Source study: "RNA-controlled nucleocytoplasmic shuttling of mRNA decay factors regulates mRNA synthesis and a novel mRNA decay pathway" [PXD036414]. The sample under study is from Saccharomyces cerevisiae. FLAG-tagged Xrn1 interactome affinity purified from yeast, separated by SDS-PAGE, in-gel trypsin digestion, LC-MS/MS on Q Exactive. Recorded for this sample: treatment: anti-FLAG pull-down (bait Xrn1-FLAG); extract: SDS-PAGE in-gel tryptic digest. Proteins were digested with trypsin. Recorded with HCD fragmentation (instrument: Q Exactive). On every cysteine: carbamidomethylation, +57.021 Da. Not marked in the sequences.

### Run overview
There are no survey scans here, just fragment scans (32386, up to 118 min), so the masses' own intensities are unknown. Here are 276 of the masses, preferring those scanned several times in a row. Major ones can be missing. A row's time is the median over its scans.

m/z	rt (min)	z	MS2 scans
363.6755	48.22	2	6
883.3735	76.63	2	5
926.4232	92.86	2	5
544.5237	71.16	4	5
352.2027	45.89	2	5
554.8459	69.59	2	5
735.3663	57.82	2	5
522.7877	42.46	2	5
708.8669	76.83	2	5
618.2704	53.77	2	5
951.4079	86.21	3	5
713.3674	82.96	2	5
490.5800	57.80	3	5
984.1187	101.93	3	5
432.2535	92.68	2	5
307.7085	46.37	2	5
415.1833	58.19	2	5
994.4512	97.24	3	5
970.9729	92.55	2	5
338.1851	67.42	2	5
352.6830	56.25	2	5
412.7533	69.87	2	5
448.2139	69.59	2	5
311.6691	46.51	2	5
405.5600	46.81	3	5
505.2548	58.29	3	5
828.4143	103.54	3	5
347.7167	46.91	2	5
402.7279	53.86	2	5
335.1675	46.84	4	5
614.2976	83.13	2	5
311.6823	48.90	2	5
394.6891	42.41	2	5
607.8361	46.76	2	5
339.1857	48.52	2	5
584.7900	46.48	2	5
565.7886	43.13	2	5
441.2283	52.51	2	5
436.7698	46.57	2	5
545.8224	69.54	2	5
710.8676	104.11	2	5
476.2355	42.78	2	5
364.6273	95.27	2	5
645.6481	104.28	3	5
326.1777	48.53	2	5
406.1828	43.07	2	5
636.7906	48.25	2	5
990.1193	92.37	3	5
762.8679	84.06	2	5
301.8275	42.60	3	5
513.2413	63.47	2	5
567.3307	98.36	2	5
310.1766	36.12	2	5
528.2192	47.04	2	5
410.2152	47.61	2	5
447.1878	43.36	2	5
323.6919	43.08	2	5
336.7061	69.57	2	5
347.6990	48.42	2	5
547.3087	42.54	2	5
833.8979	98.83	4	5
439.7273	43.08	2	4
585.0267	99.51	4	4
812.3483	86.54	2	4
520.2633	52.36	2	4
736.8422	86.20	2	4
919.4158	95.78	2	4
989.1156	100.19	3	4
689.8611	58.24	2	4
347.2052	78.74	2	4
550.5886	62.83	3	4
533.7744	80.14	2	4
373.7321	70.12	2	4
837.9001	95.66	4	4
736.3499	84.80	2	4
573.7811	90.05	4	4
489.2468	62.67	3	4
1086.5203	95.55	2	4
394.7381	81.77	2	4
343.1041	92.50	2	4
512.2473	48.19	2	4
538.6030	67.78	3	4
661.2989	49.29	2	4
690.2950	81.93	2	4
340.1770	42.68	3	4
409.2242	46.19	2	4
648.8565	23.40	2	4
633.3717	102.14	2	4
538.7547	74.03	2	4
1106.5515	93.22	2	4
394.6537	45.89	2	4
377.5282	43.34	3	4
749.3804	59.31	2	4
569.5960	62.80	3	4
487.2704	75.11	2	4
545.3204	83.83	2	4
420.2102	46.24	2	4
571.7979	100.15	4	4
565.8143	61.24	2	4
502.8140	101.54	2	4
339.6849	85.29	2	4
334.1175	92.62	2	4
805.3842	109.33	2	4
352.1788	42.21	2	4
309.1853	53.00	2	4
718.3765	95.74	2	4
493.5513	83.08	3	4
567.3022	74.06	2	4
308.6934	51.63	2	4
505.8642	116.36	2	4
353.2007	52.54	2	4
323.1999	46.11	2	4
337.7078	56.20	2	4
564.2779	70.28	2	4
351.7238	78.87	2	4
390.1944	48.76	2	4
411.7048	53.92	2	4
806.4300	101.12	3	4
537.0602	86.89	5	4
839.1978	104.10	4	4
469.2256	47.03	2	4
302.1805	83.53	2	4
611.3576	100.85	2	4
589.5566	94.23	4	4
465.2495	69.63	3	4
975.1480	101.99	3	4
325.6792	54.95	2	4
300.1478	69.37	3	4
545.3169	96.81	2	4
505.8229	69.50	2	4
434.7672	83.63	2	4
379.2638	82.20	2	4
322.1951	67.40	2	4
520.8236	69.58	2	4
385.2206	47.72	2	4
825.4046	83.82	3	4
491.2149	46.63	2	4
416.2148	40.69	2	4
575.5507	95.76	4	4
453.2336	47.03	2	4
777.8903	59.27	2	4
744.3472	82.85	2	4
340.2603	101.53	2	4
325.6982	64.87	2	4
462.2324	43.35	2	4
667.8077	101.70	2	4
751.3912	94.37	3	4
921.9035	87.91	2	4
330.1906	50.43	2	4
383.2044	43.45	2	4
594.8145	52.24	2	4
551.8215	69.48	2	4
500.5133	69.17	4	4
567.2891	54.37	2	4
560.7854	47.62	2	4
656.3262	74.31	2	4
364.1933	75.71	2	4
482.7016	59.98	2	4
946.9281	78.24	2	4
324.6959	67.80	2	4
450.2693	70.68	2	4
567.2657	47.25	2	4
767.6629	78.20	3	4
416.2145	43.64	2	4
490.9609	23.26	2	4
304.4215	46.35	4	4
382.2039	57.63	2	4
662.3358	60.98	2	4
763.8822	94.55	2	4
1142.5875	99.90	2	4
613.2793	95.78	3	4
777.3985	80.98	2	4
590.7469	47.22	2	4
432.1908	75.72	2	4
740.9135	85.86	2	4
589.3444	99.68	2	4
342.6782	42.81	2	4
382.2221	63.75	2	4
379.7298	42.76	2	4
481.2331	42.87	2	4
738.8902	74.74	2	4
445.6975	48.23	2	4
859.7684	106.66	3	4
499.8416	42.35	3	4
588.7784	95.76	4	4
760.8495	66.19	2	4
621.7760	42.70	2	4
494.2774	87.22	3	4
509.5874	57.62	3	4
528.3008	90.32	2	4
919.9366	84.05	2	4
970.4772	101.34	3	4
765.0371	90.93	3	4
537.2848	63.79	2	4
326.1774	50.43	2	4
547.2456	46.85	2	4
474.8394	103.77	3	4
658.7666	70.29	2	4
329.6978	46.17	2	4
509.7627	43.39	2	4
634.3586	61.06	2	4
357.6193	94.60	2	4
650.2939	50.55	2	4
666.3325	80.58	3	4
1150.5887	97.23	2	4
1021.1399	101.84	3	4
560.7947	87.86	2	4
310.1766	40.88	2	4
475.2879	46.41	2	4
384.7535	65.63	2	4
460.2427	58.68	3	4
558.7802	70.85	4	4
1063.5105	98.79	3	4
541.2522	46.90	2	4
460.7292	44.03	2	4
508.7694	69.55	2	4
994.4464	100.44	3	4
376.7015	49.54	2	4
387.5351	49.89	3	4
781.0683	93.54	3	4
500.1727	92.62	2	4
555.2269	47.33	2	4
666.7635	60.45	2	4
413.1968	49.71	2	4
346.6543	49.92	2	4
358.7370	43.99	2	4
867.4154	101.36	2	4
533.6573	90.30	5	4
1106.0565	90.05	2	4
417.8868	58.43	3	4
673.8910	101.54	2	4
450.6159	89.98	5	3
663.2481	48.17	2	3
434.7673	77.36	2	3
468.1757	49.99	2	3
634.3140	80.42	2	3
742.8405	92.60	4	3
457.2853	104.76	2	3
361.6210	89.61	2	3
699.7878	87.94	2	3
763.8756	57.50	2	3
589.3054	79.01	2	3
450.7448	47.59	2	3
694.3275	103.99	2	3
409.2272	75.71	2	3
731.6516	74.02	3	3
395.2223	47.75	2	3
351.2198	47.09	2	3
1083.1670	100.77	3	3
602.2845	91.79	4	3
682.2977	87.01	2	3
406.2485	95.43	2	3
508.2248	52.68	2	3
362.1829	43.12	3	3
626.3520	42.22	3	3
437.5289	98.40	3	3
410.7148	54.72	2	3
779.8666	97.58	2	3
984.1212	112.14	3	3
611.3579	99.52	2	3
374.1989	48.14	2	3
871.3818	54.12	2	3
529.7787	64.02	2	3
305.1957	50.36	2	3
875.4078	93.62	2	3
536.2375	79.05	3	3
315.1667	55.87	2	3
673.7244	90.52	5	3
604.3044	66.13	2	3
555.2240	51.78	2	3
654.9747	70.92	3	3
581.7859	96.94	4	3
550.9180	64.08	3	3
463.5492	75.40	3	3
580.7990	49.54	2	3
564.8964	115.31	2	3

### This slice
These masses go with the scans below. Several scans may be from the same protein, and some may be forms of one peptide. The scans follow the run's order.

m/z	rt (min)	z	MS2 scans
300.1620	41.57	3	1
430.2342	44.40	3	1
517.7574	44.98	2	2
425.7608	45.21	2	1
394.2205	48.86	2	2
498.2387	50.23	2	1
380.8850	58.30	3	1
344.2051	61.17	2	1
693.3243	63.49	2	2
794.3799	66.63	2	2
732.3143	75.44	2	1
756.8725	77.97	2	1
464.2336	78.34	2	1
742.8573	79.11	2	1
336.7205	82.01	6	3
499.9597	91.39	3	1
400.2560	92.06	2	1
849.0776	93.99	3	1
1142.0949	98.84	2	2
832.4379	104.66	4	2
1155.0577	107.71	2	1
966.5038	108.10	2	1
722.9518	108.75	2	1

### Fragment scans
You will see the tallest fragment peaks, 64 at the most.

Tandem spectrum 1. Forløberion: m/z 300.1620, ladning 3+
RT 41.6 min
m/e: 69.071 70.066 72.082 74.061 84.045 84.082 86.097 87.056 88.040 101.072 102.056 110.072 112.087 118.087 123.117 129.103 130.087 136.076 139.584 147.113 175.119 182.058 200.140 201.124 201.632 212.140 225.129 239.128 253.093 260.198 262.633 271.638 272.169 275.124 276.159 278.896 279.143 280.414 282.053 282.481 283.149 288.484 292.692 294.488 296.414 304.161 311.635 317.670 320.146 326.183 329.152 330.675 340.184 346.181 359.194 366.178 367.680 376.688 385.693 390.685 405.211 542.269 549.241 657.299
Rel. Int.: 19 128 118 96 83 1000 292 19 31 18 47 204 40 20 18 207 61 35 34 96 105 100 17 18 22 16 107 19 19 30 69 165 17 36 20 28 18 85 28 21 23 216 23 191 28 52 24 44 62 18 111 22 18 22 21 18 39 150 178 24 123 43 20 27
Sequence: KLDHTER
Estimated confidence: 0.99
Competing matches: -
Source protein: Eukaryotic translation initiation factor 3 subunit A (RPG1, P38249)
Labelled peaks:
- 175.119: y_1
- 304.161: y_2
- 405.211: y_3
- 542.269: y_4
- 271.638: y_4++
- 657.299: y_5
- 329.152: y_5++
- 385.693: y_6++
- 262.633: y_4-H2O++
- 320.146: y_5-H2O++
- 376.688: y_6-H2O++
- 340.184: b_3-NH3
- 239.128: b_4-NH3++
- 294.488: prec-NH3+++
- 366.178: internal-LDH
- 74.061: immonium T
- 84.045: immonium E-H2O
- 84.082: immonium K-NH3
- 86.097: immonium L/I
- 88.040: immonium D
- 102.056: immonium E
- 110.072: immonium H
- 112.087: immonium R-NH3

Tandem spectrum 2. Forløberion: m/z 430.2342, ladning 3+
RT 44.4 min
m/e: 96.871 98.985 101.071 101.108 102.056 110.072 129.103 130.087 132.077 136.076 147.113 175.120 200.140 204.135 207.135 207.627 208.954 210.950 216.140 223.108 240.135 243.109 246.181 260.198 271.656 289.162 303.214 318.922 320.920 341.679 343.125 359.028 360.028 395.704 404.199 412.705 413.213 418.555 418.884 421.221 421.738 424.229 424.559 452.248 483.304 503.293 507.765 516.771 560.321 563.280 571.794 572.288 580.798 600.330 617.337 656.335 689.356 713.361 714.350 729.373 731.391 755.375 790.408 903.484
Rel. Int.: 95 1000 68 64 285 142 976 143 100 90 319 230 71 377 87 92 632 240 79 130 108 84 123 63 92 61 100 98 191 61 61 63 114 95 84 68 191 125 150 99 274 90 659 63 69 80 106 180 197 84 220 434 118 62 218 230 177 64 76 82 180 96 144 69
Sequence: KQELTEEQKR
Estimated confidence: 0.99
Competing matches: -
Source protein: Plasma membrane iron permease (FTR1, P40088)
Labelled peaks:
- 175.120: y_1
- 303.214: y_2
- 216.140: y_3++
- 560.321: y_4
- 689.356: y_5
- 790.408: y_6
- 395.704: y_6++
- 903.484: y_7
- 452.248: y_7++
- 516.771: y_8++
- 580.798: y_9++
- 600.330: b_5
- 729.373: b_6
- 207.627: y_3-NH3++
- 271.656: y_4-H2O++
- 507.765: y_8-H2O++
- 571.794: y_9-H2O++
- 572.288: y_9-NH3++
- 240.135: b_2-NH3
- 101.108: a_1
- 424.229: prec-H2O+++
- 424.559: prec-NH3+++
- 101.071: immonium Q
- 102.056: immonium E

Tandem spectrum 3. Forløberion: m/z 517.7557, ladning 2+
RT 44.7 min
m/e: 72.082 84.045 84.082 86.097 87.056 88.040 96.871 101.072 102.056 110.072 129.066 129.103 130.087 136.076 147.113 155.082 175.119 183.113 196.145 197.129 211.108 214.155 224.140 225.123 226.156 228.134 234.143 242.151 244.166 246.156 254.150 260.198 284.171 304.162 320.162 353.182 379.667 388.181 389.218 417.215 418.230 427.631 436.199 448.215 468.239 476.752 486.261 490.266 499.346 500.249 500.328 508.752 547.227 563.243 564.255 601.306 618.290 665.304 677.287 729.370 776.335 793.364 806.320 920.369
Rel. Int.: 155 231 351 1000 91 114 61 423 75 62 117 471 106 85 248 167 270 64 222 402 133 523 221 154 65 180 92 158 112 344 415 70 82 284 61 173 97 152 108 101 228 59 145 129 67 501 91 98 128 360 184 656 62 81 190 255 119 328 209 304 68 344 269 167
Sequence: QIQTQNM(+15.99)R
Estimated confidence: 0.99
Competing matches: -
Source protein: Dolichyl-diphosphooligosaccharide--protein glycosyltransferase subunit 1 (OST1, P41543)
Labelled peaks:
- 175.119: y_1
- 436.199: y_3
- 564.255: y_4
- 665.304: y_5
- 793.364: y_6
- 242.151: b_2
- 547.227: y_4-NH3
- 601.306: y_5-CH4SO
- 729.370: y_6-CH4SO
- 776.335: y_6-NH3
- 388.181: y_6-H2O++
- 224.140: b_2-H2O
- 225.123: b_2-NH3
- 353.182: b_3-NH3
- 101.072: a_1
- 214.155: a_2
- 508.752: prec-H2O++
- 84.045: immonium Q-NH3
- 86.097: immonium L/I
- 87.056: immonium N
Probably co-isolated: INENDSDAR (2+, m/z 517.23): b_2 228.134, y_2 246.156, y_4 448.215, y_5 563.243, y_6 677.287, y_8 920.369

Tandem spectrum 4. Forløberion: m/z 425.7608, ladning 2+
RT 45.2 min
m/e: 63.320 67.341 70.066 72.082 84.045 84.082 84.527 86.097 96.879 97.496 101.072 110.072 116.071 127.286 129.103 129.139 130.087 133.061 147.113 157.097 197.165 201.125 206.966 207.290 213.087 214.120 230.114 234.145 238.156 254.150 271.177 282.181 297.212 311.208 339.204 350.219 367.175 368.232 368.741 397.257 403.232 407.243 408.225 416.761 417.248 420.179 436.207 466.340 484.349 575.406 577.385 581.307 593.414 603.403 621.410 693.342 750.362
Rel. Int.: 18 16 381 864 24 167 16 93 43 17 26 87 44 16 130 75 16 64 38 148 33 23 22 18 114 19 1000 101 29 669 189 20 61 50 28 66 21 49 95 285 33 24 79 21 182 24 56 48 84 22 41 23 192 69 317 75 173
Sequence: none found

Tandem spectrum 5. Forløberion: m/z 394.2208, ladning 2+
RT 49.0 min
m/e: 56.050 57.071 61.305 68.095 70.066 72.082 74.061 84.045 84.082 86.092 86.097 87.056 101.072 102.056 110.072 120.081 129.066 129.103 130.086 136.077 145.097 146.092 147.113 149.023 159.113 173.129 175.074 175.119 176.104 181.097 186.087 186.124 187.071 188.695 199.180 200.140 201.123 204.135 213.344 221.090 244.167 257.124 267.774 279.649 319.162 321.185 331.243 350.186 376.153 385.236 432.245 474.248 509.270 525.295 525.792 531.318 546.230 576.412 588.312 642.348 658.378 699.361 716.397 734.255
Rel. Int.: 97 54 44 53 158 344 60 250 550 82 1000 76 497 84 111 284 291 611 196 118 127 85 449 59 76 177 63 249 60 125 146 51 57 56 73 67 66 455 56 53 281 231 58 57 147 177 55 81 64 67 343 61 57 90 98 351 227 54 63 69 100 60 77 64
Sequence: AGQVLDGK
Estimated confidence: 0.99
Competing matches: -
Source protein: C-1-tetrahydrofolate synthase, cytoplasmic (ADE3, P07245)
Labelled peaks:
- 147.113: y_1
- 204.135: y_2
- 319.162: y_3
- 432.245: y_4
- 531.318: y_5
- 716.397: y_7
- 129.066: b_2
- 257.124: b_3
- 129.103: y_1-H2O
- 130.086: y_1-NH3
- 186.124: y_2-H2O
- 642.348: y_6-NH3
- 321.185: y_6-H2O++
- 699.361: y_7-NH3
- 350.186: y_7-NH3++
- 101.072: a_2
- 186.087: internal-GQ
- 72.082: immonium V
- 84.045: immonium Q-NH3
- 84.082: immonium K-NH3
- 86.097: immonium L/I

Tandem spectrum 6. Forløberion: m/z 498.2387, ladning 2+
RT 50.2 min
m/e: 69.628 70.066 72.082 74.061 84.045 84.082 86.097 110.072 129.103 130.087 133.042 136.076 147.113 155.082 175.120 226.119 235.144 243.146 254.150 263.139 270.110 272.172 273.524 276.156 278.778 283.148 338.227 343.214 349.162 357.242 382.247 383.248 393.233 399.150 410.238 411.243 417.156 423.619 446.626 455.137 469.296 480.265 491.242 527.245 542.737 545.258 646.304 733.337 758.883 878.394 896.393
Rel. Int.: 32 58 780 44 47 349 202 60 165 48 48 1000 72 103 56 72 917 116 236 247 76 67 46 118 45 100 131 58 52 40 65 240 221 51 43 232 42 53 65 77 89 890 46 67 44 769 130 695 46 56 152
Sequence: VYSTPGDEK
Estimated confidence: 0.99
Competing matches: -
Source protein: Alanine/arginine aminopeptidase (AAP1, P37898)
Labelled peaks:
- 147.113: y_1
- 276.156: y_2
- 545.258: y_5
- 646.304: y_6
- 733.337: y_7
- 896.393: y_8
- 263.139: b_2
- 129.103: y_1-H2O
- 130.087: y_1-NH3
- 527.245: y_5-H2O
- 878.394: y_8-H2O
- 235.144: a_2
- 155.082: internal-PG
- 270.110: internal-PGD
- 399.150: internal-PGDE
- 70.066: immonium P
- 72.082: immonium V
- 74.061: immonium T
- 84.045: immonium E-H2O
- 84.082: immonium K-NH3
- 136.076: immonium Y

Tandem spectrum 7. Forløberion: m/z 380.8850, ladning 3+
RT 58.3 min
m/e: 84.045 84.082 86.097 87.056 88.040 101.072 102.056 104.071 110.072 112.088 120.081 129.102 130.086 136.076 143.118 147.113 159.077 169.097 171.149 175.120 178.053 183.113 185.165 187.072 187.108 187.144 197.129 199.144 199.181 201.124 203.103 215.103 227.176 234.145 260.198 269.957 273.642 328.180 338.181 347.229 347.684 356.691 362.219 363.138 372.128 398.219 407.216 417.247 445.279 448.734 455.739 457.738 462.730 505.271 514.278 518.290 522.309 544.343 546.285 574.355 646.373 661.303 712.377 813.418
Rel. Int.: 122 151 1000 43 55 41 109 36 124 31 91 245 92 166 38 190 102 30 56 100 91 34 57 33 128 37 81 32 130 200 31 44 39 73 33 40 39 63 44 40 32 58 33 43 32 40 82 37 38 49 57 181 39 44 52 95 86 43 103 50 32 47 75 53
Sequence: ILTTGHTIER
Estimated confidence: 0.99
Competing matches: -
Source protein: Actin-related protein 4 (ARP4, P80428)
Labelled peaks:
- 175.120: y_1
- 417.247: y_3
- 518.290: y_4
- 328.180: y_5++
- 712.377: y_6
- 356.691: y_6++
- 813.418: y_7
- 407.216: y_7++
- 457.738: y_8++
- 514.278: y_9++
- 227.176: b_2
- 347.684: y_6-H2O++
- 448.734: y_8-H2O++
- 505.271: y_9-H2O++
- 199.181: a_2
- 159.077: internal-TG
- 203.103: internal-TT
- 84.045: immonium E-H2O
- 86.097: immonium L/I
- 102.056: immonium E
- 110.072: immonium H
- 112.088: immonium R-NH3

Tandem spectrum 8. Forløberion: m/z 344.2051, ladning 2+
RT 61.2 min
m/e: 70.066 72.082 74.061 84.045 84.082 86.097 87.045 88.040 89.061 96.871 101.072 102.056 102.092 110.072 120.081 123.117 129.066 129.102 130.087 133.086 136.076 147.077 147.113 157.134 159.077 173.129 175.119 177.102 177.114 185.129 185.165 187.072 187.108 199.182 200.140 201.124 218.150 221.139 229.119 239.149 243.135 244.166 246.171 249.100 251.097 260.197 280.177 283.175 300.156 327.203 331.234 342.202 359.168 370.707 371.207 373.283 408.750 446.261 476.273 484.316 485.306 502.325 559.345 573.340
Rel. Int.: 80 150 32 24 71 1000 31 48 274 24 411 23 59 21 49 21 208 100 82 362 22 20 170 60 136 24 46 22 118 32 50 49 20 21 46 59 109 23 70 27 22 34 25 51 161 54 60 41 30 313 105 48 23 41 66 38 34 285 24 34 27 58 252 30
Sequence: GAIDLAK
Estimated confidence: 0.99
Competing matches: -
Source protein: C-1-tetrahydrofolate synthase, cytoplasmic (ADE3, P07245)
Labelled peaks:
- 147.113: y_1
- 218.150: y_2
- 331.234: y_3
- 446.261: y_4
- 559.345: y_5
- 280.177: y_5++
- 129.066: b_2
- 129.102: y_1-H2O
- 130.087: y_1-NH3
- 200.140: y_2-H2O
- 201.124: y_2-NH3
- 101.072: a_2
- 157.134: internal-AI-CO
- 185.129: internal-AI
- 229.119: internal-ID
- 300.156: internal-AID
- 342.202: internal-IDL
- 84.082: immonium K-NH3
- 86.097: immonium L/I
- 88.040: immonium D

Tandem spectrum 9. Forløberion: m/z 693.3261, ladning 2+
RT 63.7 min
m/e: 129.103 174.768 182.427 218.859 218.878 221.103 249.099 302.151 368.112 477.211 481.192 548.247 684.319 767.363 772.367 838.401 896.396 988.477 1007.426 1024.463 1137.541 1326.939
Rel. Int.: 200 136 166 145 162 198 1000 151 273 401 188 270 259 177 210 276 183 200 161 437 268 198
Sequence: (-17.03)-QHLDAANYQQSK
Estimated confidence: 0.99
Competing matches: -
Source protein: Eukaryotic translation initiation factor 3 subunit A (RPG1, P38249)
Labelled peaks:
- 767.363: y_6
- 838.401: y_7
- 1137.541: y_10
- 249.099: b_2
- 477.211: b_4
- 548.247: b_5
- 896.396: b_8
- 1024.463: b_9
- 129.103: y_1-H2O
- 1007.426: b_9-NH3
- 221.103: a_2
- 684.319: prec-H2O++

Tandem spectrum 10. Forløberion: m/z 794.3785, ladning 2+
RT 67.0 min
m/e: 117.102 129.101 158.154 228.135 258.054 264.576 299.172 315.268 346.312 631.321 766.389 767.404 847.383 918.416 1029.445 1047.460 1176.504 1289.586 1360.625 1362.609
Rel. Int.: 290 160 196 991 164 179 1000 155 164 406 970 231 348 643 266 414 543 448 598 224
Sequence: unknown

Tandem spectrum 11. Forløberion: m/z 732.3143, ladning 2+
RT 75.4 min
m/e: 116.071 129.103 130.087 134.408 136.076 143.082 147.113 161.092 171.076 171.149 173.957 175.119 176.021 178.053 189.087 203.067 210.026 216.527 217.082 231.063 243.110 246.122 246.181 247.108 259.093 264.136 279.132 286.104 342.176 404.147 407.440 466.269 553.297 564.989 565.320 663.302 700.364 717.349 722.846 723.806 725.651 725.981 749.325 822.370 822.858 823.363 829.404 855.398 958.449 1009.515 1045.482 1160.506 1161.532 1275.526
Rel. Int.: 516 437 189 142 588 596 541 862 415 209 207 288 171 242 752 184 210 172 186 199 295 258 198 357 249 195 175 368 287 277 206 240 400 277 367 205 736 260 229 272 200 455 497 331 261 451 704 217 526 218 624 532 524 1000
Sequence: STDDSEEFSGYVK
Estimated confidence: 0.99
Competing matches: -
Source protein: Pheromone-processing carboxypeptidase KEX1 (KEX1, P09620)
Labelled peaks:
- 147.113: y_1
- 246.181: y_2
- 466.269: y_4
- 553.297: y_5
- 700.364: y_6
- 829.404: y_7
- 958.449: y_8
- 1045.482: y_9
- 1160.506: y_10
- 1275.526: y_11
- 189.087: b_2
- 129.103: y_1-H2O
- 130.087: y_1-NH3
- 342.176: y_6-NH3++
- 171.076: b_2-H2O
- 286.104: b_3-H2O
- 161.092: a_2
- 723.806: prec-NH3++
- 203.067: internal-DS
- 217.082: internal-TD
- 231.063: internal-DD
- 259.093: internal-EE
- 136.076: immonium Y

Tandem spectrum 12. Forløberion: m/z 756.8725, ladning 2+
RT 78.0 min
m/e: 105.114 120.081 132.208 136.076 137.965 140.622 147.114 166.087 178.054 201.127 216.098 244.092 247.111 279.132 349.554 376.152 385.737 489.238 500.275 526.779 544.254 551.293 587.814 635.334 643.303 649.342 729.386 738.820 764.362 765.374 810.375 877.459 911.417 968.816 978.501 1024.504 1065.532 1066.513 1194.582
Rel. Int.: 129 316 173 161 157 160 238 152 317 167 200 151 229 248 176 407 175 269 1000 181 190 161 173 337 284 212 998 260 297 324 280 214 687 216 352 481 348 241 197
Sequence: VM(+15.99)ELITSGDVYNR
Estimated confidence: 0.99
Competing matches: -
Source protein: DNA replication licensing factor MCM7 (MCM7, P38132)
Labelled peaks:
- 551.293: y_4
- 810.375: y_7
- 911.417: y_8
- 1024.504: y_9
- 247.111: b_2
- 376.152: b_3
- 489.238: b_4
- 136.076: immonium Y

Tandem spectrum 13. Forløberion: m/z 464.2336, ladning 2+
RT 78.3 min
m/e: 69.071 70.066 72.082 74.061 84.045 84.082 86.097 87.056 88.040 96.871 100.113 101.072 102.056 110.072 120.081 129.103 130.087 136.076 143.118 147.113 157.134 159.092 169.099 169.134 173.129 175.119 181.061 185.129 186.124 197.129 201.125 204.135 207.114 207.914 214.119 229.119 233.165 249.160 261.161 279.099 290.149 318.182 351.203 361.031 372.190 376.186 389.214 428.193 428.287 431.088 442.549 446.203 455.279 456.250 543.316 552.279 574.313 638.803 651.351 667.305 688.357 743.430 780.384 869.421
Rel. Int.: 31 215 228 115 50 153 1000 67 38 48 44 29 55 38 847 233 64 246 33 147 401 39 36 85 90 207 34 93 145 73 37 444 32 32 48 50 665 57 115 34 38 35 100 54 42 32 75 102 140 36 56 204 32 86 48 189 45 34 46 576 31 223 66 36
Sequence: FLDYVDR
Estimated confidence: 0.99
Competing matches: -
Source protein: Leu/Val/Ile amino-acid permease (BAP2, P38084)
Labelled peaks:
- 175.119: y_1
- 290.149: y_2
- 389.214: y_3
- 552.279: y_4
- 667.305: y_5
- 780.384: y_6
- 261.161: b_2
- 376.186: b_3
- 372.190: y_3-NH3
- 233.165: a_2
- 201.125: internal-LD-CO
- 229.119: internal-LD
- 279.099: internal-DY
- 72.082: immonium V
- 86.097: immonium L/I
- 88.040: immonium D
- 120.081: immonium F
- 136.076: immonium Y

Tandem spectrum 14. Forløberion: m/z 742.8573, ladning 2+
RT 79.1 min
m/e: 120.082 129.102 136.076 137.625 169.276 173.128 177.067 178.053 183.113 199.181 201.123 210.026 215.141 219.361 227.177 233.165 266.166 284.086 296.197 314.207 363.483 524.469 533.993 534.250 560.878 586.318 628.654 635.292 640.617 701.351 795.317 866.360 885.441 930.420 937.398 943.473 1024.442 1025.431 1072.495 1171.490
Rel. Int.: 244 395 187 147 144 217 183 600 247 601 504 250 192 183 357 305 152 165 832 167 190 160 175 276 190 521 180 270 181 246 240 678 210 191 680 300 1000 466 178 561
Sequence: VTLFSAACTSGNEK
Estimated confidence: 0.99
Competing matches: -
Source protein: Alanine/arginine aminopeptidase (AAP1, P37898)
Labelled peaks:
- 534.250: y_5
- 635.292: y_6
- 795.317: y_7
- 866.360: y_8
- 937.398: y_9
- 1024.442: y_10
- 1171.490: y_11
- 201.123: b_2
- 314.207: b_3
- 129.102: y_1-H2O
- 183.113: b_2-H2O
- 296.197: b_3-H2O
- 173.128: a_2
- 120.082: immonium F

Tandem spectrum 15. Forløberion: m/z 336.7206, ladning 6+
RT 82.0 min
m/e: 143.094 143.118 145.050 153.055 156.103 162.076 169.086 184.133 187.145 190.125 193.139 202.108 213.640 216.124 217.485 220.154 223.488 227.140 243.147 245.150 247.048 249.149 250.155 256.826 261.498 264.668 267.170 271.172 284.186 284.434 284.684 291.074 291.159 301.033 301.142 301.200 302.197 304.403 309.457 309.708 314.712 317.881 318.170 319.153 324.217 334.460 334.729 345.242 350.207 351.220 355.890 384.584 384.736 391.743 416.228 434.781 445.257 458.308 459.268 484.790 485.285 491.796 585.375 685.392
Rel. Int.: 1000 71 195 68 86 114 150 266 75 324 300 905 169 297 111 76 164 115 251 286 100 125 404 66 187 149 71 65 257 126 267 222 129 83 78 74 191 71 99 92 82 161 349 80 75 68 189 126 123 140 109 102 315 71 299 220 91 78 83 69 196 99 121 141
Sequence: no peptide assigned

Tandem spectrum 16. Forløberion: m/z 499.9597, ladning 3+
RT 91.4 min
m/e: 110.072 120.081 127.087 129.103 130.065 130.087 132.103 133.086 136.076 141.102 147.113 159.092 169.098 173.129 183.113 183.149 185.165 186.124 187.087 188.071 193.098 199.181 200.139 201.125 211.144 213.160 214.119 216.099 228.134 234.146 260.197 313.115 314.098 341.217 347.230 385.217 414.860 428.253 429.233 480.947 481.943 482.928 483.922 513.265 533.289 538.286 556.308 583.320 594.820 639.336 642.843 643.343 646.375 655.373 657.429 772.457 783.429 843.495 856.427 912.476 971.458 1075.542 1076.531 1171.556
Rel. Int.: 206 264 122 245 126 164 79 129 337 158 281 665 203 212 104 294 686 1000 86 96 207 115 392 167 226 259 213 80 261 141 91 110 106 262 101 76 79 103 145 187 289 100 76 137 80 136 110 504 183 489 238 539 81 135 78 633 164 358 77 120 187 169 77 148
Sequence: NLISQVAN(+0.98)GQVLIK
Estimated confidence: 0.99
Competing matches: -
Source protein: Dolichyl-diphosphooligosaccharide--protein glycosyltransferase subunit 1 (OST1, P41543)
Labelled peaks:
- 147.113: y_1
- 260.197: y_2
- 657.429: y_6
- 772.457: y_7
- 843.495: y_8
- 228.134: b_2
- 341.217: b_3
- 428.253: b_4
- 556.308: b_5
- 655.373: b_6
- 129.103: y_1-H2O
- 130.087: y_1-NH3
- 200.139: a_2

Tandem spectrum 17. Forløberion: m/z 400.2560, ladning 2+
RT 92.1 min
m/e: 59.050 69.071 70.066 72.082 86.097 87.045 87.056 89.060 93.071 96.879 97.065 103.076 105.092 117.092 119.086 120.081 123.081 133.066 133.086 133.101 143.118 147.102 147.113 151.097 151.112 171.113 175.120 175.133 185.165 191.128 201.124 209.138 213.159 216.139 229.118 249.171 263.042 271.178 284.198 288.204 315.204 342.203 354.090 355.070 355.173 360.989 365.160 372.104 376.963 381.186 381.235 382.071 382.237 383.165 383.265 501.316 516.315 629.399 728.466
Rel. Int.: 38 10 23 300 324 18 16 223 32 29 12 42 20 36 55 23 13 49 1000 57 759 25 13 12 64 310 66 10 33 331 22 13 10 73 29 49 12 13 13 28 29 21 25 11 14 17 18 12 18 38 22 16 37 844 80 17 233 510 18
Sequence: AVLDLLR
Estimated confidence: 0.80
Competing matches: AVLDILR, probability 0.15
Mass alone cannot separate the I and L versions.
Source protein: Eukaryotic translation initiation factor 3 subunit A (RPG1, P38249) (or a close relative)
Labelled peaks (first sequence):
- 175.120: y_1
- 288.204: y_2
- 516.315: y_4
- 629.399: y_5
- 315.204: y_5++
- 728.466: y_6
- 171.113: b_2
- 284.198: b_3
- 271.178: y_2-NH3
- 143.118: a_2
- 185.165: internal-VL-CO
- 201.124: internal-LD-CO
- 213.159: internal-VL
- 229.118: internal-LD
- 342.203: internal-LDL
- 72.082: immonium V
- 86.097: immonium L/I

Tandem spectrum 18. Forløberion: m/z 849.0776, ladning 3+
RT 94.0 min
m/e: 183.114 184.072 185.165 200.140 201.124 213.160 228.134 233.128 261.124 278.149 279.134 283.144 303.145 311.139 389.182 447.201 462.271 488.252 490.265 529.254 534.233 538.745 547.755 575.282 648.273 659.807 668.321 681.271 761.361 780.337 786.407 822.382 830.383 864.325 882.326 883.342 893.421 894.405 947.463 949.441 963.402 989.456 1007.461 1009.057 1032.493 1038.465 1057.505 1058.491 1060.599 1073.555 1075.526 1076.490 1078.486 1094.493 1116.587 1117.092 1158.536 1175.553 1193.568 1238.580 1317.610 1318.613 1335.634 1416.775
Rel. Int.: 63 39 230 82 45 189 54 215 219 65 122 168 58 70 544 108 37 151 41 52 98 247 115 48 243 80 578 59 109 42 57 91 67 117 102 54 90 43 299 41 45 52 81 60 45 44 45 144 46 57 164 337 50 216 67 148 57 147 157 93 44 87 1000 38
Sequence: unknown

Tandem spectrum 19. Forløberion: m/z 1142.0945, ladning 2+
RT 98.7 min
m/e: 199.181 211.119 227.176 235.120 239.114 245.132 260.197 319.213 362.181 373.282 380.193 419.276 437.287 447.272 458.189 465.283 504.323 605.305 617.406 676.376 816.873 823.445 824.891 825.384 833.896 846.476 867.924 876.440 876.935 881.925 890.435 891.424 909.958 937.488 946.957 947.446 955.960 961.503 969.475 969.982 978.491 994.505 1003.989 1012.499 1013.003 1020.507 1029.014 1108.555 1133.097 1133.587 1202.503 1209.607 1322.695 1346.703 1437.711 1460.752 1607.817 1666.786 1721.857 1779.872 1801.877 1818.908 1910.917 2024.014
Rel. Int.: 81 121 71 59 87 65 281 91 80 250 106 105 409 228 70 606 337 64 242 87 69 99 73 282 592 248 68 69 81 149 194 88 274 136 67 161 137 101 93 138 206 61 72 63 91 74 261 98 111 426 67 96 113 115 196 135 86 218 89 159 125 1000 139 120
Sequence: IITHPNFNGNTLDNDIMLIK
Estimated confidence: 0.99
Competing matches: -
Source protein: Trypsin (P00761, Sus scrofa), a common contaminant
Labelled peaks:
- 260.197: y_2
- 373.282: y_3
- 504.323: y_4
- 617.406: y_5
- 846.476: y_7
- 961.503: y_8
- 1346.703: y_12
- 1460.752: y_13
- 1607.817: y_14
- 1721.857: y_15
- 1818.908: y_16
- 909.958: y_16++
- 978.491: y_17++
- 1029.014: y_18++
- 227.176: b_2
- 465.283: b_4
- 676.376: b_6
- 823.445: b_7
- 937.488: b_8
- 994.505: b_9
- 1108.555: b_10
- 1209.607: b_11
- 605.305: b_11++
- 1322.695: b_12
- 1437.711: b_13
- 1666.786: b_15
- 833.896: b_15++
- 1779.872: b_16
- 890.435: b_16++
- 1910.917: b_17
- 955.960: b_17++
- 2024.014: b_18
- 1012.499: b_18++
- 1801.877: y_16-NH3
- 969.475: y_17-H2O++
- 969.982: y_17-NH3++
- 1020.507: y_18-NH3++
- 447.272: b_4-H2O
- 824.891: b_15-H2O++
- 825.384: b_15-NH3++
- 881.925: b_16-NH3++
- 946.957: b_17-H2O++
- 947.446: b_17-NH3++
- 1003.989: b_18-NH3++
- 199.181: a_2
- 437.287: a_4
- 1133.097: prec-H2O++
- 1133.587: prec-NH3++
- 211.119: internal-TH-CO
- 235.120: internal-HP
- 239.114: internal-TH
- 245.132: internal-IM
- 458.189: internal-LDND
- 1013.003: b_18++ 13C

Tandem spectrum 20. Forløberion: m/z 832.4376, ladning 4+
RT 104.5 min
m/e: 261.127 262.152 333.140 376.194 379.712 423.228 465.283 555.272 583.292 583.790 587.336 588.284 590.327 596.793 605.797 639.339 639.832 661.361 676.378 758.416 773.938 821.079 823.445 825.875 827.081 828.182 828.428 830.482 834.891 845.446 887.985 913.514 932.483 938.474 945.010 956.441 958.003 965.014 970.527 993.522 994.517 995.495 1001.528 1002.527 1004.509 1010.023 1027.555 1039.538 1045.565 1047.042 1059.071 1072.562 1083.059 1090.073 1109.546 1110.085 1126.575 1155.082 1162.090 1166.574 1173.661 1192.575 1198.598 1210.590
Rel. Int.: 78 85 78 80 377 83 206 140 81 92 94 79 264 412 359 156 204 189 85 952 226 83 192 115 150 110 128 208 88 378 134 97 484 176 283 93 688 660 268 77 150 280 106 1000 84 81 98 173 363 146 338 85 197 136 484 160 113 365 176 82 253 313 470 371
Relative to scan 19, the neutral mass is about 1043.55 Da heavier. The peaks in common include that scan's b_4, b_6 and b_7.
Sequence: IITHPNFN(+0.98)GNTLDNDIM(+15.99)LIKLSSPATLNSR
Estimated confidence: 0.98
Competing matches: -
Source protein: Trypsin (P00761, Sus scrofa), a common contaminant
Labelled peaks:
- 262.152: y_2
- 376.194: y_3
- 590.327: y_5
- 661.361: y_6
- 758.416: y_7
- 379.712: y_7++
- 845.446: y_8
- 423.228: y_8++
- 932.483: y_9
- 1045.565: y_10
- 1173.661: y_11
- 587.336: y_11++
- 773.938: y_14++
- 830.482: y_15++
- 887.985: y_16++
- 945.010: y_17++
- 1002.527: y_18++
- 1059.071: y_19++
- 465.283: b_4
- 676.378: b_6
- 823.445: b_7
- 938.474: b_8
- 995.495: b_9
- 1109.546: b_10
- 555.272: b_10++
- 1210.590: b_11
- 605.797: b_11++
- 828.428: y_8-NH3
- 1027.555: y_10-H2O
- 970.527: y_18-CH4SO++
- 993.522: y_18-H2O++
- 1192.575: b_11-H2O
- 596.793: b_11-H2O++
- 825.875: b_15-NH3++
- 828.182: prec-NH3++++
- 261.127: internal-IM(+15.99)

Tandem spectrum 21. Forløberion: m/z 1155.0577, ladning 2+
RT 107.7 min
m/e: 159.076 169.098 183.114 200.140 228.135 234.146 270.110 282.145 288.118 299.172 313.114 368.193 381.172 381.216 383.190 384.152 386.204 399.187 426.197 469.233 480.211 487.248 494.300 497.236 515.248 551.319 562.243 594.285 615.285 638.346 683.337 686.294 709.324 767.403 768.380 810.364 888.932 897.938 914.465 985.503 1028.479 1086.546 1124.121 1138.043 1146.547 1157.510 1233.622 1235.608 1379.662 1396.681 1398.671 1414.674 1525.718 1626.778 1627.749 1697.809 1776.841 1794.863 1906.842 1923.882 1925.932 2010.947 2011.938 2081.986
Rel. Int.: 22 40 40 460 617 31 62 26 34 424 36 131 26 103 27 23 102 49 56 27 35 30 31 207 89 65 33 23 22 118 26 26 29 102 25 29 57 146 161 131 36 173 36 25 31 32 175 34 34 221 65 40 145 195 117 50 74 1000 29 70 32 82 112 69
Sequence: NIASEPATEYFTAFESGIFSK
Estimated confidence: 0.99
Competing matches: -
Source protein: Dolichyl-diphosphooligosaccharide--protein glycosyltransferase subunit 1 (OST1, P41543)
Labelled peaks:
- 234.146: y_2
- 381.216: y_3
- 494.300: y_4
- 551.319: y_5
- 638.346: y_6
- 767.403: y_7
- 914.465: y_8
- 985.503: y_9
- 1086.546: y_10
- 1233.622: y_11
- 1396.681: y_12
- 1525.718: y_13
- 1626.778: y_14
- 1697.809: y_15
- 1794.863: y_16
- 897.938: y_16++
- 1923.882: y_17
- 2010.947: y_18
- 2081.986: y_19
- 228.135: b_2
- 299.172: b_3
- 386.204: b_4
- 515.248: b_5
- 683.337: b_7
- 1379.662: y_12-NH3
- 1776.841: y_16-H2O
- 888.932: y_16-H2O++
- 282.145: b_3-NH3
- 368.193: b_4-H2O
- 497.236: b_5-H2O
- 594.285: b_6-H2O
- 200.140: a_2
- 1146.547: prec-NH3++
- 159.076: internal-AS
- 169.098: internal-PA
- 270.110: internal-ASE-H2O
- 288.118: internal-ASE
- 399.187: internal-EPAT
- 709.324: internal-PATEYF
- 2011.938: y_18 13C

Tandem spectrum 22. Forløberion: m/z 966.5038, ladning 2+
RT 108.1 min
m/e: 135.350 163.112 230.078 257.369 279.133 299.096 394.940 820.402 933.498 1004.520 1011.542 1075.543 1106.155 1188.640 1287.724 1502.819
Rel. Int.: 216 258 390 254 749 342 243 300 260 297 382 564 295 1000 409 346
Sequence: NDSLSGAVIAAIM(+15.99)QEAGLR
Estimated confidence: 0.90
Competing matches: -
Source protein: 26S proteasome regulatory subunit 6B homolog (RPT3, P33298)
Labelled peaks:
- 820.402: y_7
- 933.498: y_8
- 1004.520: y_9
- 1075.543: y_10
- 1188.640: y_11
- 1287.724: y_12
- 1502.819: y_15
- 230.078: b_2
- 299.096: b_3-H2O

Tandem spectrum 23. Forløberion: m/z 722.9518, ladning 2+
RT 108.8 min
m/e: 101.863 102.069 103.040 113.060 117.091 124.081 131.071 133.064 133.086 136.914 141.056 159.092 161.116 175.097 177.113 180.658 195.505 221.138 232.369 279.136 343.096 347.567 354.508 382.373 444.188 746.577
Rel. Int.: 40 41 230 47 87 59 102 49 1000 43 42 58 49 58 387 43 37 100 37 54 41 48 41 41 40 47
Sequence: no reliable match

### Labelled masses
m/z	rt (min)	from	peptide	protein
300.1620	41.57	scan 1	KLDHTER	RPG1
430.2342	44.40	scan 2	KQELTEEQKR	FTR1
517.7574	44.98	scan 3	QIQTQNM(+15.99)R	OST1
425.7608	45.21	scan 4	unknown	-
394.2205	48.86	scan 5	AGQVLDGK	ADE3
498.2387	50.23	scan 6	VYSTPGDEK	AAP1
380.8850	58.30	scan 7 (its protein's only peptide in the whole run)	ILTTGHTIER	ARP4 (rests on one peptide)
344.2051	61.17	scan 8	GAIDLAK	ADE3
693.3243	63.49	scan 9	(-17.03)-QHLDAANYQQSK	RPG1
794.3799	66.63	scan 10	unknown	-
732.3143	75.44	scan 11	STDDSEEFSGYVK	KEX1
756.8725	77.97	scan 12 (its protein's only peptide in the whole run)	VM(+15.99)ELITSGDVYNR	MCM7 (rests on one peptide)
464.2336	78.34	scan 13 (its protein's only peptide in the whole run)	FLDYVDR	BAP2 (rests on one peptide)
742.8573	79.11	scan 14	VTLFSAACTSGNEK	AAP1
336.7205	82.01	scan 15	unknown	-
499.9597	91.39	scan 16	NLISQVAN(+0.98)GQVLIK	OST1
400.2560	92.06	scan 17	AVLDLLR (I or L uncertain)	RPG1 (or a close relative)
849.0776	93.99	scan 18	unknown	-
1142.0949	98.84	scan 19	IITHPNFNGNTLDNDIMLIK	Trypsin (P00761) of Sus scrofa, a contaminant
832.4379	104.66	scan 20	IITHPNFN(+0.98)GNTLDNDIM(+15.99)LIKLSSPATLNSR	Trypsin (P00761) of Sus scrofa, a contaminant
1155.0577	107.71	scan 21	NIASEPATEYFTAFESGIFSK	OST1
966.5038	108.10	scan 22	NDSLSGAVIAAIM(+15.99)QEAGLR	RPT3
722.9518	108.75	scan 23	unknown	-

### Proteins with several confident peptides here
- Scans 1, 9 and 17: 3 peptides of Eukaryotic translation initiation factor 3 subunit A (RPG1, P38249). These scans cover residues 164-170, 208-219 and 722-728 of its 964 residues. 1 of the peptides could also come from a close relative.
- Scans 3, 16 and 21: 3 peptides of Dolichyl-diphosphooligosaccharide--protein glycosyltransferase subunit 1 (OST1, P41543). These scans cover residues 57-77, 276-283 and 425-438 of its 476 residues.
- Scans 5 and 8: 2 peptides of C-1-tetrahydrofolate synthase, cytoplasmic (ADE3, P07245). These scans cover residues 2-9 and 806-812 of its 946 residues.
- Scans 6 and 14: 2 peptides of Alanine/arginine aminopeptidase (AAP1, P37898). These scans cover residues 216-224 and 646-659 of its 856 residues.
- Scans 19 and 20: 2 peptides of Trypsin (P00761, Sus scrofa), a common contaminant. These scans cover residues 78-107 of its 231 residues.